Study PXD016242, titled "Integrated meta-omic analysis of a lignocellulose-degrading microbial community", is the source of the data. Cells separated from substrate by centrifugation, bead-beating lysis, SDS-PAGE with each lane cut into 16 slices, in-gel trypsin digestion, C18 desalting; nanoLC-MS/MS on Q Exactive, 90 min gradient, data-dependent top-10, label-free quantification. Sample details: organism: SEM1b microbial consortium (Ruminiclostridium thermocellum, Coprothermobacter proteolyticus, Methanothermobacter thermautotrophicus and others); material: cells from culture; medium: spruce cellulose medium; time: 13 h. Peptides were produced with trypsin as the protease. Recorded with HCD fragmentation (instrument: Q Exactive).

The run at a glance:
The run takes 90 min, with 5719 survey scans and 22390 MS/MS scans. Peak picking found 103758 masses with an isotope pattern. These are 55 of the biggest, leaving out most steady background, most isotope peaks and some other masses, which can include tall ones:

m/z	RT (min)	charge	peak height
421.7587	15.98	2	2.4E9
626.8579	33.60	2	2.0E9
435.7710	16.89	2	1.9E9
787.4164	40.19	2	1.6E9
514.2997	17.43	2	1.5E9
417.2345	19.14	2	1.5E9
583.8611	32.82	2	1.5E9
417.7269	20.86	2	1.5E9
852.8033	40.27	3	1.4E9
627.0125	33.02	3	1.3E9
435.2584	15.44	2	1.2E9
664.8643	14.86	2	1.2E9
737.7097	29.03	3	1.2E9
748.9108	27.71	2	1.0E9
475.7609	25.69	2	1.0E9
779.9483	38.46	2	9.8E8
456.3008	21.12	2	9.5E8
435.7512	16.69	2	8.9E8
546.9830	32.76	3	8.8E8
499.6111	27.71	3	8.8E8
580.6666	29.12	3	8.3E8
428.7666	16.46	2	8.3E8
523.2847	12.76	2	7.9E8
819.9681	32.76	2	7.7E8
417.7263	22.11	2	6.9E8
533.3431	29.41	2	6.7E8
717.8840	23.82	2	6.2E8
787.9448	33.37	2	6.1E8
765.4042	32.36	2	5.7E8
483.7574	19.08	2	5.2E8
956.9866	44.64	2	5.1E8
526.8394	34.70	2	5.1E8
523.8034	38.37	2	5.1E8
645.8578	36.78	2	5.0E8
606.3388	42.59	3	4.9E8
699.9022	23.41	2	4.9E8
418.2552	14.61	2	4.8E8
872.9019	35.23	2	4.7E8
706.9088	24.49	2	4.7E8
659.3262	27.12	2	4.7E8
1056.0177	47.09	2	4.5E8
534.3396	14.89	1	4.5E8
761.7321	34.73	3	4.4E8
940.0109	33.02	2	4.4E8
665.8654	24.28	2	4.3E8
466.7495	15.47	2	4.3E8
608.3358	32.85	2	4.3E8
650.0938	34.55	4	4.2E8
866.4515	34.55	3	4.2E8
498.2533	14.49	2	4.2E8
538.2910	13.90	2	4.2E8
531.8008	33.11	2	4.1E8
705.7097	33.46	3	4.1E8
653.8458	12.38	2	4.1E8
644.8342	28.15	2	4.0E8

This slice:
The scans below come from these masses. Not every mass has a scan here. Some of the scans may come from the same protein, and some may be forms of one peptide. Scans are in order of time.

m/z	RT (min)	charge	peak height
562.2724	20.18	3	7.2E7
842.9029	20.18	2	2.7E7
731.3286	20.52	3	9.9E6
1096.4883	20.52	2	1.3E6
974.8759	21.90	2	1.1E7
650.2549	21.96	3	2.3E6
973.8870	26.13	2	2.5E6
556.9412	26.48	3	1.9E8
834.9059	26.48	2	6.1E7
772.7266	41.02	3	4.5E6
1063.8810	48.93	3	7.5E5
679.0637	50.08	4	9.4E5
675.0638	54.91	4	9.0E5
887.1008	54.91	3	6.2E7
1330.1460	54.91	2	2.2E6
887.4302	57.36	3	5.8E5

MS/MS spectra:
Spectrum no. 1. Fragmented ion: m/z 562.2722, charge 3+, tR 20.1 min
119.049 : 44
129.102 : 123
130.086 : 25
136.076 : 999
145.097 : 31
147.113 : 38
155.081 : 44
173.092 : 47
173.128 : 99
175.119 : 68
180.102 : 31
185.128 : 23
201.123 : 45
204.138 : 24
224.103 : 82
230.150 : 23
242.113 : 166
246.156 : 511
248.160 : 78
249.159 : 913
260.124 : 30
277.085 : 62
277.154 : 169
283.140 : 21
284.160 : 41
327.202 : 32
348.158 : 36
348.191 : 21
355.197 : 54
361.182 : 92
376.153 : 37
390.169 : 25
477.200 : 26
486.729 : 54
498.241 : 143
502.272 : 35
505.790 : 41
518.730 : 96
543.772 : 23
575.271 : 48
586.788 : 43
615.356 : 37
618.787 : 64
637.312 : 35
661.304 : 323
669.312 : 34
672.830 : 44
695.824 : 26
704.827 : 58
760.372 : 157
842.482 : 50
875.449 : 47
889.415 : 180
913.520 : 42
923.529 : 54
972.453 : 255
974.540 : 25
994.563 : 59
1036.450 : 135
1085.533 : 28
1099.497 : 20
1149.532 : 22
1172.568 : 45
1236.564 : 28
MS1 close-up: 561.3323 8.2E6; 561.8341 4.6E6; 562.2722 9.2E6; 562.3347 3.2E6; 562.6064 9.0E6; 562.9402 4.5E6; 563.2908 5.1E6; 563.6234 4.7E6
Fragment ions:
y(1) +R	175.119
y(2) +A	246.156
y(3) +D	361.182
y(4) +H	498.241
y(5) +Y	661.304
y(6) +V	760.372
y(7) +E	889.415
y(8) +M(ox)	1036.450
y(8)++	518.730
y(9) +I	1149.532
y(9)++	575.271
y(10) +S	1236.564
y(10)++	618.787
y(11)++ +T	669.312
y(12)++ +A	704.827
b(2) +YI	277.154
b(3) +A	348.191
y(8)-CH4SO	972.453
y(8)-CH4SO++	486.729
y(9)-CH4SO	1085.533
y(10)-CH4SO	1172.568
y(10)-CH4SO++	586.788
y(11)-CH4SO++	637.312
y(12)-CH4SO++	672.830
y(12)-H2O++	695.824
a(2)	249.159
int(AT-CO)	145.097
int(AT-H2O)	155.081
int(AT)	173.092
int(SI-CO)	173.128
int(IA)	185.128
int(SI)	201.123
int(ATS-H2O)	242.113
int(ATS)	260.124
int(M(ox)E)	277.085
int(SIM(ox))	348.158
int(M(ox)EV)	376.153
int(IM(ox)E)	390.169
int(SIM(ox)E)	477.200
imm Y	136.076
What it could be:
* YIATSIM(ox)EVYHDAR (99%)
Source protein: Pyrophosphate--fructose 6-phosphate 1-phosphotransferase (pfp, A3DCA6, Acetivibrio thermocellus)

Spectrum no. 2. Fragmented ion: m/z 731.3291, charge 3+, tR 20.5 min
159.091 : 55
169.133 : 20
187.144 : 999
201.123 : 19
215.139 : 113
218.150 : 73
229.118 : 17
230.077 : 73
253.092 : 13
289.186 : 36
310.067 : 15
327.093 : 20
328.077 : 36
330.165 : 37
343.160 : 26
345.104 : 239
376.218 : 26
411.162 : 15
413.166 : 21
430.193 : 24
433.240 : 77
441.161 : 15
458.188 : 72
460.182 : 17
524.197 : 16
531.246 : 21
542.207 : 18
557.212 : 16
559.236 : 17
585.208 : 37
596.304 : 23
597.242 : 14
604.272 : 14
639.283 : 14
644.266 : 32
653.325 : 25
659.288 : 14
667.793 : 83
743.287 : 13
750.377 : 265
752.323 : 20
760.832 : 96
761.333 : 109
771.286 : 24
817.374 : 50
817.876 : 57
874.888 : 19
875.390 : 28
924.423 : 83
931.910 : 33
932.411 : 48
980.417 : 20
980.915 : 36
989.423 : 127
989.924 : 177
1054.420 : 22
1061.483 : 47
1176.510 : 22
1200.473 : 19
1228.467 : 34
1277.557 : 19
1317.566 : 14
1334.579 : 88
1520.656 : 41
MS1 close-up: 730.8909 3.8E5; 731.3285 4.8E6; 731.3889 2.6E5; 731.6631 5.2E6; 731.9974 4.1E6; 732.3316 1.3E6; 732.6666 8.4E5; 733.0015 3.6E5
Fragment ions:
y(2) +AK	218.150
y(3) +A	289.186
y(4) +S	376.218
y(5) +G	433.240
y(6) +Y	596.304
y(7) +G	653.325
y(8) +P	750.377
y(9) +C(pam)	924.423
y(10) +H	1061.483
y(10)++	531.246
y(11) +D	1176.510
y(12) +T	1277.557
y(12)++	639.283
y(13) +G	1334.579
y(13)++	667.793
y(14) +W	1520.656
y(14)++	760.832
y(15)++ +L	817.374
y(16)++ +D	874.888
y(17)++ +N	931.910
y(18)++ +D	989.423
b(2) +TI	215.139
b(3) +D	330.165
b(5) +ND	559.236
y(2)-NH3	201.123
y(14)-NH3++	752.323
y(18)-H2O++	980.417
y(18)-NH3++	980.915
b(5)-NH3	542.207
a(2)	187.144
int(ID)	229.118
int(DN)	230.077
int(DH)	253.092
int(IDN)	343.160
int(DND)	345.104
int(GTDH)	411.162
int(IDND)	458.188
int(WGTD)	460.182
imm W	159.091
y(14)++ iso1	761.333
y(15)++ iso1	817.876
y(16)++ iso1	875.390
y(17)++ iso1	932.411
y(18)++ iso1	989.924
What it could be:
* TIDNDLWGTDHC(pam)PGYGSAAK (90%)
Source protein: Pyrophosphate--fructose 6-phosphate 1-phosphotransferase (pfp, A3DCA6, Acetivibrio thermocellus)

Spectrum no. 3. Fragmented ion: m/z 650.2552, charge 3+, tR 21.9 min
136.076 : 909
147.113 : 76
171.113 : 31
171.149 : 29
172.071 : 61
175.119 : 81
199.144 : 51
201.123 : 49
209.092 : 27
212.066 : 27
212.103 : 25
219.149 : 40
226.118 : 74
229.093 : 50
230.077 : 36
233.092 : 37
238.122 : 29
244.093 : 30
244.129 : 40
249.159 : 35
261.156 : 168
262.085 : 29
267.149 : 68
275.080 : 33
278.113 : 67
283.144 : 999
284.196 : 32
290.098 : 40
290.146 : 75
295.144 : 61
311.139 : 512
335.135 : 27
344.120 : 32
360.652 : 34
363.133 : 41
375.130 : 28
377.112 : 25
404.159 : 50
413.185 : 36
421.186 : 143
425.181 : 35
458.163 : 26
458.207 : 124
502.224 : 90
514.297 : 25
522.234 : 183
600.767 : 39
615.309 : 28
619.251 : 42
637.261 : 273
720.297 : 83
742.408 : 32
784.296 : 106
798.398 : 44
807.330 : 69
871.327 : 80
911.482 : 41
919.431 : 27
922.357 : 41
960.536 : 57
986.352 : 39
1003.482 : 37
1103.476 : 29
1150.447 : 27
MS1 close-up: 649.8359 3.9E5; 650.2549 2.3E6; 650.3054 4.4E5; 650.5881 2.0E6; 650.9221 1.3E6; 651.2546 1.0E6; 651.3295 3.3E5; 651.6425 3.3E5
Fragment ions:
y(1) +K	147.113
y(2) +N	261.156
y(3) +C(cam)	421.186
y(4) +T	522.234
y(5) +D	637.261
y(6) +M(ox)	784.296
y(7) +S	871.327
y(8) +D	986.352
b(2) +YF	311.139
b(3) +F	458.207
y(2)-NH3	244.129
y(3)-NH3	404.159
y(5)-H2O	619.251
y(6)-CH4SO	720.297
y(7)-CH4SO	807.330
y(8)-CH4SO	922.357
y(11)-CH4SO	1150.447
a(2)	283.144
int(NG)	172.071
int(NGG)	229.093
int(ND)	230.077
int(TC(cam))	262.085
int(FF-CO)	267.149
int(C(cam)N)	275.080
int(YN)	278.113
int(FF)	295.144
int(YNG)	335.135
int(GGND)	344.120
int(DTC(cam))	377.112
int(FYN)	425.181
imm Y	136.076
What it could be:
* YFFYNGGNDSM(ox)DTC(cam)NK (99%)
Source protein: Pyrophosphate--fructose 6-phosphate 1-phosphotransferase (pfp, A3DCA6, Acetivibrio thermocellus)

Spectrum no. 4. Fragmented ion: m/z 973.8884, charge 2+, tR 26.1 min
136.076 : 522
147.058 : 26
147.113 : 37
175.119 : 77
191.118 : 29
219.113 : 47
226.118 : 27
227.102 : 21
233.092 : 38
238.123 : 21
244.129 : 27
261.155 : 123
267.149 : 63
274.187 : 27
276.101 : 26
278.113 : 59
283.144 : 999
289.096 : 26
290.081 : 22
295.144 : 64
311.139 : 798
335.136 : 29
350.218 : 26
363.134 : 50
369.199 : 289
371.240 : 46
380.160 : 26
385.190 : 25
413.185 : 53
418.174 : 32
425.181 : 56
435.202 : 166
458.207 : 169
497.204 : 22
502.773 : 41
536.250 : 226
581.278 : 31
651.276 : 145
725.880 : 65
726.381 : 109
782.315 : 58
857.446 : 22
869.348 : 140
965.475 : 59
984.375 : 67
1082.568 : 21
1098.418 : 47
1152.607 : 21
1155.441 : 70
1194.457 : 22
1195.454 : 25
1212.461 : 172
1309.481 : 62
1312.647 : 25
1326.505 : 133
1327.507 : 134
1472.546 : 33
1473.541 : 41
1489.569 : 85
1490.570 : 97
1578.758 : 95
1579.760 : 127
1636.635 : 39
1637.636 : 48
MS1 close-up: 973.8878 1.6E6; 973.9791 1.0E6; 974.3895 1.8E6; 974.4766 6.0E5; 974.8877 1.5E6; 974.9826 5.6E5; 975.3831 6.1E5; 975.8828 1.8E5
Relative to scan 3, the neutral mass is about 1.98 Da lighter. Recurring here: scan 3's b(2), b(3), y(1) and y(2). Shifted by that mass: that scan's y(6) to 782.315, y(7) to 869.348, y(8) to 984.375.
Fragment ions:
y(1) +K	147.113
y(2) +N	261.155
y(3) +C(pam)	435.202
y(4) +T	536.250
y(5) +D	651.276
y(6) +M	782.315
y(7) +S	869.348
y(8) +D	984.375
y(9) +N	1098.418
y(10) +G	1155.441
y(11) +G	1212.461
y(12) +N	1326.505
y(13) +Y	1489.569
y(14) +F	1636.635
b(2) +YF	311.139
b(3) +F	458.207
y(2)-NH3	244.129
y(3)-NH3	418.174
y(11)-H2O	1194.457
y(12)-NH3	1309.481
y(13)-NH3	1472.546
a(2)	283.144
int(FF-CO)	267.149
int(TC(pam))	276.101
int(YN)	278.113
int(C(pam)N)	289.096
int(FF)	295.144
int(YNG)	335.136
int(FYN)	425.181
imm Y	136.076
y(11)-H2O iso1	1195.454
y(12) iso1	1327.507
y(13)-NH3 iso1	1473.541
y(13) iso1	1490.570
y(14) iso1	1637.636
What it could be:
* YFFYNGGNDSMDTC(pam)NK (90%)
Source protein: Pyrophosphate--fructose 6-phosphate 1-phosphotransferase (pfp, A3DCA6, Acetivibrio thermocellus)

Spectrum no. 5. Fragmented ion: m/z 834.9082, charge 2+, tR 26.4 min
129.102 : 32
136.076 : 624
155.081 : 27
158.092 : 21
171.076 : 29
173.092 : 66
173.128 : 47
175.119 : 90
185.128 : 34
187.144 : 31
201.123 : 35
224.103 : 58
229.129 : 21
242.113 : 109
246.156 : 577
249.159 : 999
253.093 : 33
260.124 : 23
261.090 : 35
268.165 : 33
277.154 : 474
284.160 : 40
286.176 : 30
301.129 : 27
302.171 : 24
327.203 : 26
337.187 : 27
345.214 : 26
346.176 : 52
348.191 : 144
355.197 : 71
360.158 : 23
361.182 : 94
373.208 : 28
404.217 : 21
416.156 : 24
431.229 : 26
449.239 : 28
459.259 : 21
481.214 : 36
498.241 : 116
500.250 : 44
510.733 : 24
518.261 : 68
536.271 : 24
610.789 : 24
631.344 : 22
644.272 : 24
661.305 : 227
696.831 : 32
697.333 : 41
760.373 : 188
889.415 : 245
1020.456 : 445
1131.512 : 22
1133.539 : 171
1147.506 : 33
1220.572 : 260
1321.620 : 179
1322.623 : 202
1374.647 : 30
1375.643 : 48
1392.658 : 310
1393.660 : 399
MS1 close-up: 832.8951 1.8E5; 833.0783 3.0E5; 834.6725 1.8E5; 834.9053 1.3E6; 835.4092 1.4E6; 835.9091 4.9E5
Relative to scan 1, the neutral mass is about 15.99 Da lighter. Shared peaks include scan 1's b(3), y(1), y(2), y(3), y(4), y(5), y(6) and y(7). Moved by the same mass, divided by the ion's charge: that scan's y(8) to 1020.456, y(8)++ to 510.733, y(9) to 1133.539, y(10) to 1220.572, y(10)++ to 610.789.
Fragment ions:
y(1) +R	175.119
y(2) +A	246.156
y(3) +D	361.182
y(4) +H	498.241
y(5) +Y	661.305
y(6) +V	760.373
y(7) +E	889.415
y(8) +M	1020.456
y(8)++	510.733
y(9) +I	1133.539
y(10) +S	1220.572
y(10)++	610.789
y(11) +T	1321.620
y(12) +A	1392.658
y(12)++	696.831
b(2) +YI	277.154
b(3) +A	348.191
b(4) +T	449.239
b(5) +S	536.271
y(1)-NH3	158.092
y(2)-NH3	229.129
y(4)-NH3	481.214
y(5)-NH3	644.272
y(12)-H2O	1374.647
b(4)-H2O	431.229
b(5)-H2O	518.261
b(6)-H2O	631.344
a(2)	249.159
int(AT-H2O)	155.081
int(AT)	173.092
int(SI-CO)	173.128
int(IA)	185.128
int(SI)	201.123
int(ATS-H2O)	242.113
int(HD)	253.093
int(ATS)	260.124
int(ME)	261.090
int(IAT-H2O)	268.165
int(TSI-H2O)	284.160
int(IAT)	286.176
int(YH)	301.129
int(TSI)	302.171
int(MEV)	360.158
int(IATS)	373.208
int(YHD)	416.156
imm Y	136.076
y(12)++ iso1	697.333
y(11) iso1	1322.623
y(12)-H2O iso1	1375.643
y(12) iso1	1393.660
What it could be:
* YIATSIMEVYHDAR (99%)
Source protein: Pyrophosphate--fructose 6-phosphate 1-phosphotransferase (pfp, A3DCA6, Acetivibrio thermocellus)

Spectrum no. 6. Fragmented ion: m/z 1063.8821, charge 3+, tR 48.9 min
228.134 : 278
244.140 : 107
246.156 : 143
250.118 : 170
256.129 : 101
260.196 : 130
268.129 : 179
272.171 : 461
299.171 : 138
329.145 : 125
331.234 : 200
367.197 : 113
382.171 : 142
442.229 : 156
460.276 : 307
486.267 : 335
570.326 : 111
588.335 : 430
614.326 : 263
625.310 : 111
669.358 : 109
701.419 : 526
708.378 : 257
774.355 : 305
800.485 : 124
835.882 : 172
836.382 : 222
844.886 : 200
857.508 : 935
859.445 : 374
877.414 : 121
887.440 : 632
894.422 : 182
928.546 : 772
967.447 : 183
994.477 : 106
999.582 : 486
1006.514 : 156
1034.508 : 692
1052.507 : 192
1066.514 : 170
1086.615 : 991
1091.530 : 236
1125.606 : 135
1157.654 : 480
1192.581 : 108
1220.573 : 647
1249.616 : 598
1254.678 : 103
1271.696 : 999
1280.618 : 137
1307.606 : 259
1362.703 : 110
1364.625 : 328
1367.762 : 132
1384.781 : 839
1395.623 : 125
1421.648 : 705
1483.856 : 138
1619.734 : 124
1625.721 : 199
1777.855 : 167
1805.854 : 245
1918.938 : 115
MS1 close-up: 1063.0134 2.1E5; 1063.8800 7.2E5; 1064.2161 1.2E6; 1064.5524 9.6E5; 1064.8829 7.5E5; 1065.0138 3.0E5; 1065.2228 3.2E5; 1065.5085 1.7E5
Fragment ions:
y(2) +LK	260.196
y(3) +A	331.234
y(4) +E	460.276
y(5) +Q	588.335
y(6) +I	701.419
y(7) +V	800.485
y(8) +G	857.508
y(9) +A	928.546
y(10) +A	999.582
y(11) +S	1086.615
y(12) +A	1157.654
y(13) +N	1271.696
y(14) +I	1384.781
y(15) +V	1483.856
b(2) +SR	244.140
b(4) +LE	486.267
b(6) +GA	614.326
b(7) +C(cam)	774.355
b(8) +I	887.440
b(9) +F	1034.508
b(10) +G	1091.530
b(11) +Q(deam)	1220.573
b(12) +S	1307.606
b(13) +G	1364.625
b(14) +G	1421.648
b(16) +PT	1619.734
b(18) +SV	1805.854
b(19) +I	1918.938
b(21)++ +NA	1052.507
y(5)-H2O	570.326
y(13)-NH3	1254.678
y(14)-NH3	1367.762
b(17)-H2O++	844.886
b(18)-H2O++	894.422
a(8)	859.445
a(9)	1006.514
a(11)	1192.581
a(18)	1777.855
int(IN)	228.134
int(GPT)	256.129
int(INA)	299.171
int(QEA)	329.145
int(IQEA)	442.229
What it could be:
* SRLEGAC(cam)IFGQ(deam)SGGPTSVINASAAGVIQEALK (99%)
Source protein: Pyrophosphate--fructose 6-phosphate 1-phosphotransferase (pfp, A3DCA6, Acetivibrio thermocellus)

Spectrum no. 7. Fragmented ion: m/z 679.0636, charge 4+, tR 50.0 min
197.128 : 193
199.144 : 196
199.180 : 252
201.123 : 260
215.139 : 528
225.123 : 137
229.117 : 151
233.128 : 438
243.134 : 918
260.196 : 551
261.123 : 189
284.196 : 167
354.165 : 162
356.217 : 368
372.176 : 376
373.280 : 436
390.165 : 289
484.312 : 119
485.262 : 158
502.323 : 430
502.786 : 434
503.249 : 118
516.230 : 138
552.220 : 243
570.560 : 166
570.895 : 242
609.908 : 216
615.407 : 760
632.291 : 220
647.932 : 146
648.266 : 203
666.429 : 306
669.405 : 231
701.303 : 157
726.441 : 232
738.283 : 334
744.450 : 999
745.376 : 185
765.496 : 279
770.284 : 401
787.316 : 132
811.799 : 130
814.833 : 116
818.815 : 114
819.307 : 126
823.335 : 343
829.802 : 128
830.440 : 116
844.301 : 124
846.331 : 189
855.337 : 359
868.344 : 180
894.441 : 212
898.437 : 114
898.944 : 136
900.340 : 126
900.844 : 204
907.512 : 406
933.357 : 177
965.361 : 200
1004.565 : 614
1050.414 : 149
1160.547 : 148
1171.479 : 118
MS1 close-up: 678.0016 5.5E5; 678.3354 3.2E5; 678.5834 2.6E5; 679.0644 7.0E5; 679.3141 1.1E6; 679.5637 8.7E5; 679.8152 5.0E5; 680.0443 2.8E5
Fragment ions:
y(2) +LK	260.196
y(3) +L	373.280
y(4) +E	502.323
y(5) +L	615.407
y(6) +E	744.450
y(7) +Y	907.512
y(8) +P	1004.565
y(8)++	502.786
b(3) +GIL	284.196
b(14)++	855.337
y(4)-H2O	484.312
y(6)-H2O	726.441
b(7)-H2O	823.335
b(14)-H2O++	846.331
int(ELE-H2O)	354.165
int(LEL)	356.217
int(ELE)	372.176
int(PYE)	390.165
int(ELEL)	485.262
int(PYEL)	503.249
int(PYELE)	632.291
int(PYELEL)	745.376
What it could be:
* GILEENFFDM(ox)SKEDPYELELLK and a calcium ion in place of two protons (+37.947 Da), position not fixed by the fragments (40%)
Source protein: Pyrophosphate--fructose 6-phosphate 1-phosphotransferase (pfp, A3DCA6, Acetivibrio thermocellus), if the peptide is right

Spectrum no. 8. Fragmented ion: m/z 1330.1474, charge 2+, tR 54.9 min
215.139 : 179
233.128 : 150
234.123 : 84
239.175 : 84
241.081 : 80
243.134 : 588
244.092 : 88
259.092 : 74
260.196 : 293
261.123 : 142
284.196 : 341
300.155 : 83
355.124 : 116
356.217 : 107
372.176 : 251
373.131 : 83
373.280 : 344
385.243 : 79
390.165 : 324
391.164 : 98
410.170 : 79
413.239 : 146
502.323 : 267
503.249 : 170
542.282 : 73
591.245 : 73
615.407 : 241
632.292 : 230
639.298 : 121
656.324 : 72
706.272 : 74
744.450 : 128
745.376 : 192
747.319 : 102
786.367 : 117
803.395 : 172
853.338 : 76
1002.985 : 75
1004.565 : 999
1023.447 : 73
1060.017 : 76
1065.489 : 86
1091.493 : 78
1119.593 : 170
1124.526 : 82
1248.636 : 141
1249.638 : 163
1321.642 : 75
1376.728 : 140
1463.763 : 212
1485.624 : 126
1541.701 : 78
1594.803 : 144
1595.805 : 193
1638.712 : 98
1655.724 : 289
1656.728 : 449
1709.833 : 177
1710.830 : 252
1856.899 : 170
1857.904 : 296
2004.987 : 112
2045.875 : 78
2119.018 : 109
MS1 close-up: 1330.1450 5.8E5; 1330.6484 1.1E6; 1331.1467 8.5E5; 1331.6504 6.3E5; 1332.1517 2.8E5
Fragment ions:
y(2) +LK	260.196
y(3) +L	373.280
y(4) +E	502.323
y(5) +L	615.407
y(6) +E	744.450
y(8) +PY	1004.565
y(9) +D	1119.593
y(10) +E	1248.636
y(11) +K	1376.728
y(12) +S	1463.763
y(13) +M	1594.803
y(14) +D	1709.833
y(15) +F	1856.899
b(3) +GIL	284.196
b(4) +E	413.239
b(5) +E	542.282
b(6) +N	656.324
b(7) +F	803.395
b(9) +FD	1065.489
b(14)	1655.724
b(6)-NH3	639.298
b(7)-NH3	786.367
b(14)-NH3	1638.712
a(4)	385.243
parent-NH3++	1321.642
int(LE-CO)	215.139
int(PY-CO)	233.128
int(EE-H2O)	241.081
int(LE)	243.134
int(EN)	244.092
int(EE)	259.092
int(PY)	261.123
int(ILE)	356.217
int(LEE)	372.176
int(PYE)	390.165
int(ENF)	391.164
int(FFD)	410.170
int(PYEL)	503.249
int(PYELE)	632.292
int(PYELEL)	745.376
y(10) iso1	1249.638
y(13) iso1	1595.805
b(14) iso1	1656.728
y(14) iso1	1710.830
y(15) iso1	1857.904
What it could be:
* GILEENFFDMSKEDPYELELLK (99%)
Source protein: Pyrophosphate--fructose 6-phosphate 1-phosphotransferase (pfp, A3DCA6, Acetivibrio thermocellus)

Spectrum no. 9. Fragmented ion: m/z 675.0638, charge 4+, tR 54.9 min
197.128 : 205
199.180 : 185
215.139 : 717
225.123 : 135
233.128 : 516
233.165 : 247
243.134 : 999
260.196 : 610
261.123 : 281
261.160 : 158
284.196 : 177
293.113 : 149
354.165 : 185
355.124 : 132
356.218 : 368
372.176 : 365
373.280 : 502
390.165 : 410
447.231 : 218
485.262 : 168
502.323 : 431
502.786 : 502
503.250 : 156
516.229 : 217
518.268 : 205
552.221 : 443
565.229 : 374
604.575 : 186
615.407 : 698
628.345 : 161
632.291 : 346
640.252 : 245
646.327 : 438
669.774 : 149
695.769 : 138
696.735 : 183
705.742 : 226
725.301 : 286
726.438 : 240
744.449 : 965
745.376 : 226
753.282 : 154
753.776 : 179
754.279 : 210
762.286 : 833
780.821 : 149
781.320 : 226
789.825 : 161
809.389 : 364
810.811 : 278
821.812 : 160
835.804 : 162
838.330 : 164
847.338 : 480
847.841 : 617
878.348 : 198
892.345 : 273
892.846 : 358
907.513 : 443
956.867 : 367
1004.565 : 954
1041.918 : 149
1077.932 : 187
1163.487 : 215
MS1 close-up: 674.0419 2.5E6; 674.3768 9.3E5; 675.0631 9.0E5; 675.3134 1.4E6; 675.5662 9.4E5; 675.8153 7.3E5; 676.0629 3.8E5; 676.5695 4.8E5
Fragment ions:
y(2) +LK	260.196
y(3) +L	373.280
y(4) +E	502.323
y(5) +L	615.407
y(6) +E	744.449
y(7) +Y	907.513
y(8) +P	1004.565
y(8)++	502.786
b(3) +GIL	284.196
b(12)++	725.301
b(13)++ +E	789.825
b(14)++ +D	847.338
b(17)++ +PYE	1041.918
y(6)-H2O	726.438
b(13)-H2O++	780.821
b(13)-NH3++	781.320
b(14)-H2O++	838.330
int(ELE-H2O)	354.165
int(LEL)	356.218
int(ELE)	372.176
int(PYE)	390.165
int(ELEL)	485.262
int(PYEL)	503.250
int(PYELE)	632.291
int(PYELEL)	745.376
b(14)++ iso1	847.841
What it could be:
* GILEENFFDMSKEDPYELELLK plus a calcium ion in place of two protons (+37.947 Da), site not determined (40%)
Source protein: Pyrophosphate--fructose 6-phosphate 1-phosphotransferase (pfp, A3DCA6, Acetivibrio thermocellus), if the peptide is right

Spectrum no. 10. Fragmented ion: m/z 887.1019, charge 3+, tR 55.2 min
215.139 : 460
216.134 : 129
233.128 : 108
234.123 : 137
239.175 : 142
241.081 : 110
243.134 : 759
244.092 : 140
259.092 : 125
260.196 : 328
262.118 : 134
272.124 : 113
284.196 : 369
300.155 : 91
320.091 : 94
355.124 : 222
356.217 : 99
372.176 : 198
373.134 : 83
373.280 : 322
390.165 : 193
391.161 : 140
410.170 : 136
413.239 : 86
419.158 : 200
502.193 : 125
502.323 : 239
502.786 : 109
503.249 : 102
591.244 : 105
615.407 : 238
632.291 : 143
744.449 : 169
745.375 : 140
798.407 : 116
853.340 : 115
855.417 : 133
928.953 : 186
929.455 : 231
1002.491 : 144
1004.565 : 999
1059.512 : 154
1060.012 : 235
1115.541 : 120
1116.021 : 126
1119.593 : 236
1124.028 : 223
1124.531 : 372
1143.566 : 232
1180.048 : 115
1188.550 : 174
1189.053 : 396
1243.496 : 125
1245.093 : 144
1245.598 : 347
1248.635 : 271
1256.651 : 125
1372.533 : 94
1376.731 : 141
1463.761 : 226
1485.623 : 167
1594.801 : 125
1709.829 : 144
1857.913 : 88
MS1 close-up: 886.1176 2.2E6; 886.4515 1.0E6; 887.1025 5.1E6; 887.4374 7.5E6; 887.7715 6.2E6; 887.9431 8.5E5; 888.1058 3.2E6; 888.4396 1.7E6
Same neutral mass as scan 8, in a different charge state and at about the same time. Shared peaks include that scan's y(6), y(8), y(9), y(10), y(11), y(12), y(13) and y(14).
Fragment ions:
y(2) +LK	260.196
y(3) +L	373.280
y(4) +E	502.323
y(5) +L	615.407
y(6) +E	744.449
y(8) +PY	1004.565
y(8)++	502.786
y(9) +D	1119.593
y(10) +E	1248.635
y(11) +K	1376.731
y(12) +S	1463.761
y(13) +M	1594.801
y(14) +D	1709.829
y(14)++	855.417
y(15)++ +F	928.953
y(16)++ +F	1002.491
y(17)++ +N	1059.512
y(18)++ +E	1124.028
y(19)++ +E	1188.550
y(20)++ +L	1245.093
b(3) +GIL	284.196
b(4) +E	413.239
int(LE-CO)	215.139
int(SK)	216.134
int(NF-CO)	234.123
int(EE-H2O)	241.081
int(LE)	243.134
int(EN)	244.092
int(EE)	259.092
int(NF)	262.118
int(EEN-H2O)	355.124
int(ILE)	356.217
int(LEE)	372.176
int(EEN)	373.134
int(PYE)	390.165
int(ENF)	391.161
int(FFD)	410.170
int(PYEL)	503.249
int(PYELE)	632.291
int(PYELEL)	745.375
y(15)++ iso1	929.455
y(17)++ iso1	1060.012
y(18)++ iso1	1124.531
y(19)++ iso1	1189.053
y(20)++ iso1	1245.598
What it could be:
* GILEENFFDMSKEDPYELELLK (99%)
Source protein: Pyrophosphate--fructose 6-phosphate 1-phosphotransferase (pfp, A3DCA6, Acetivibrio thermocellus)

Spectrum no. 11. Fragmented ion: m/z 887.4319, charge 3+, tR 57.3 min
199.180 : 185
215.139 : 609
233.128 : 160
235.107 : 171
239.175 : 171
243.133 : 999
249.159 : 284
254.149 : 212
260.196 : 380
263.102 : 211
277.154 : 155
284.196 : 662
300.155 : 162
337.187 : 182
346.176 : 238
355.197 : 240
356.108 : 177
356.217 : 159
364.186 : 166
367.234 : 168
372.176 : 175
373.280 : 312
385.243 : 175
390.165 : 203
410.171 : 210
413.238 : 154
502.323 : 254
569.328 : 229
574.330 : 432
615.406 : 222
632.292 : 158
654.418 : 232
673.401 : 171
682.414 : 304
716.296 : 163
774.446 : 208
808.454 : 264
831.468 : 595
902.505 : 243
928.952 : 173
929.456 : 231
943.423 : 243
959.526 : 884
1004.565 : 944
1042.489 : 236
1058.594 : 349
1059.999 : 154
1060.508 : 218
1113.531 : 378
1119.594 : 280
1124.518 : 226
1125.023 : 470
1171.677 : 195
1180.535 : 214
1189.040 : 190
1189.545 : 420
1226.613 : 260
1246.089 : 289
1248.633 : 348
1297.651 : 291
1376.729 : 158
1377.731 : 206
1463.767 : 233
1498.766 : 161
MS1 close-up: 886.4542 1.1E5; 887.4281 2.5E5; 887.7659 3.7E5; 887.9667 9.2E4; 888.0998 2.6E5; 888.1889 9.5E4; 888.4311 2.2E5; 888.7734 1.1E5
Relative to scan 10, the neutral mass is about 0.99 Da heavier. Recurring here: scan 10's y(4), y(5), y(8), y(9), y(10), y(11), y(12) and y(15)++. Moved by the same mass, divided by the ion's charge: scan 10's y(17)++ to 1059.999, y(18)++ to 1124.518, y(19)++ to 1189.040.
Fragment ions:
y(2) +LK	260.196
y(3) +L	373.280
y(4) +E	502.323
y(5) +L	615.406
y(8) +PYE	1004.565
y(9) +D	1119.594
y(10) +E	1248.633
y(11) +K	1376.729
y(12) +S	1463.767
y(15)++ +FDM	928.952
y(17)++ +N(deam)F	1059.999
y(18)++ +E	1124.518
y(19)++ +E	1189.040
b(3) +GIL	284.196
b(4) +E	413.238
y(19)-NH3++	1180.535
a(4)	385.243
int(ILE)	356.217
int(LEE)	372.176
int(PYE)	390.165
int(N(deam)FF)	410.171
int(PYELE)	632.292
y(15)++ iso1	929.456
y(17)++ iso1	1060.508
y(18)++ iso1	1125.023
y(19)++ iso1	1189.545
y(11) iso1	1377.731
What it could be:
* GILEEN(deam)FFDMSKEDPYELELLK (95%)
Source protein: Pyrophosphate--fructose 6-phosphate 1-phosphotransferase (pfp, A3DCA6, Acetivibrio thermocellus)

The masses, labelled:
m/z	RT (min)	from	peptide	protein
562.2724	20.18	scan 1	YIATSIM(ox)EVYHDAR	pfp
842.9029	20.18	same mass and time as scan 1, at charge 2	YIATSIM(ox)EVYHDAR	pfp
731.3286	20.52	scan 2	TIDNDLWGTDHC(pam)PGYGSAAK	pfp
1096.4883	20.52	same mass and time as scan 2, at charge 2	TIDNDLWGTDHC(pam)PGYGSAAK	pfp
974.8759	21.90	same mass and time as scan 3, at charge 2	YFFYNGGNDSM(ox)DTC(cam)NK	pfp
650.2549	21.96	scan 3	YFFYNGGNDSM(ox)DTC(cam)NK	pfp
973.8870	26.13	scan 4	YFFYNGGNDSMDTC(pam)NK	pfp
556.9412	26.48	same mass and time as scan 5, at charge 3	YIATSIMEVYHDAR	pfp
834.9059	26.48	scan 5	YIATSIMEVYHDAR	pfp
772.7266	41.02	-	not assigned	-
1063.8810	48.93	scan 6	SRLEGAC(cam)IFGQ(deam)SGGPTSVINASAAGVIQEALK	pfp
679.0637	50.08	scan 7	GILEENFFDM(ox)SKEDPYELELLK and a calcium ion in place of two protons (+37.947 Da), position not fixed by the fragments (only a guess)	pfp, if the peptide is right
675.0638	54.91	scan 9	GILEENFFDMSKEDPYELELLK and a calcium ion in place of two protons (+37.947 Da), position not fixed by the fragments (only a guess)	pfp, if the peptide is right
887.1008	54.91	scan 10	GILEENFFDMSKEDPYELELLK	pfp
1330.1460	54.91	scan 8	GILEENFFDMSKEDPYELELLK	pfp
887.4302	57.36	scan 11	GILEEN(deam)FFDMSKEDPYELELLK	pfp

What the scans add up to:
- Scans 1, 2, 3, 4, 5, 6, 8, 10 and 11: 5 peptides of Pyrophosphate--fructose 6-phosphate 1-phosphotransferase (pfp, A3DCA6, Acetivibrio thermocellus). These scans cover residues 2-33, 49-70, 108-123 and 143-176 of its 415 residues. Scans 7 and 9 may belong here too.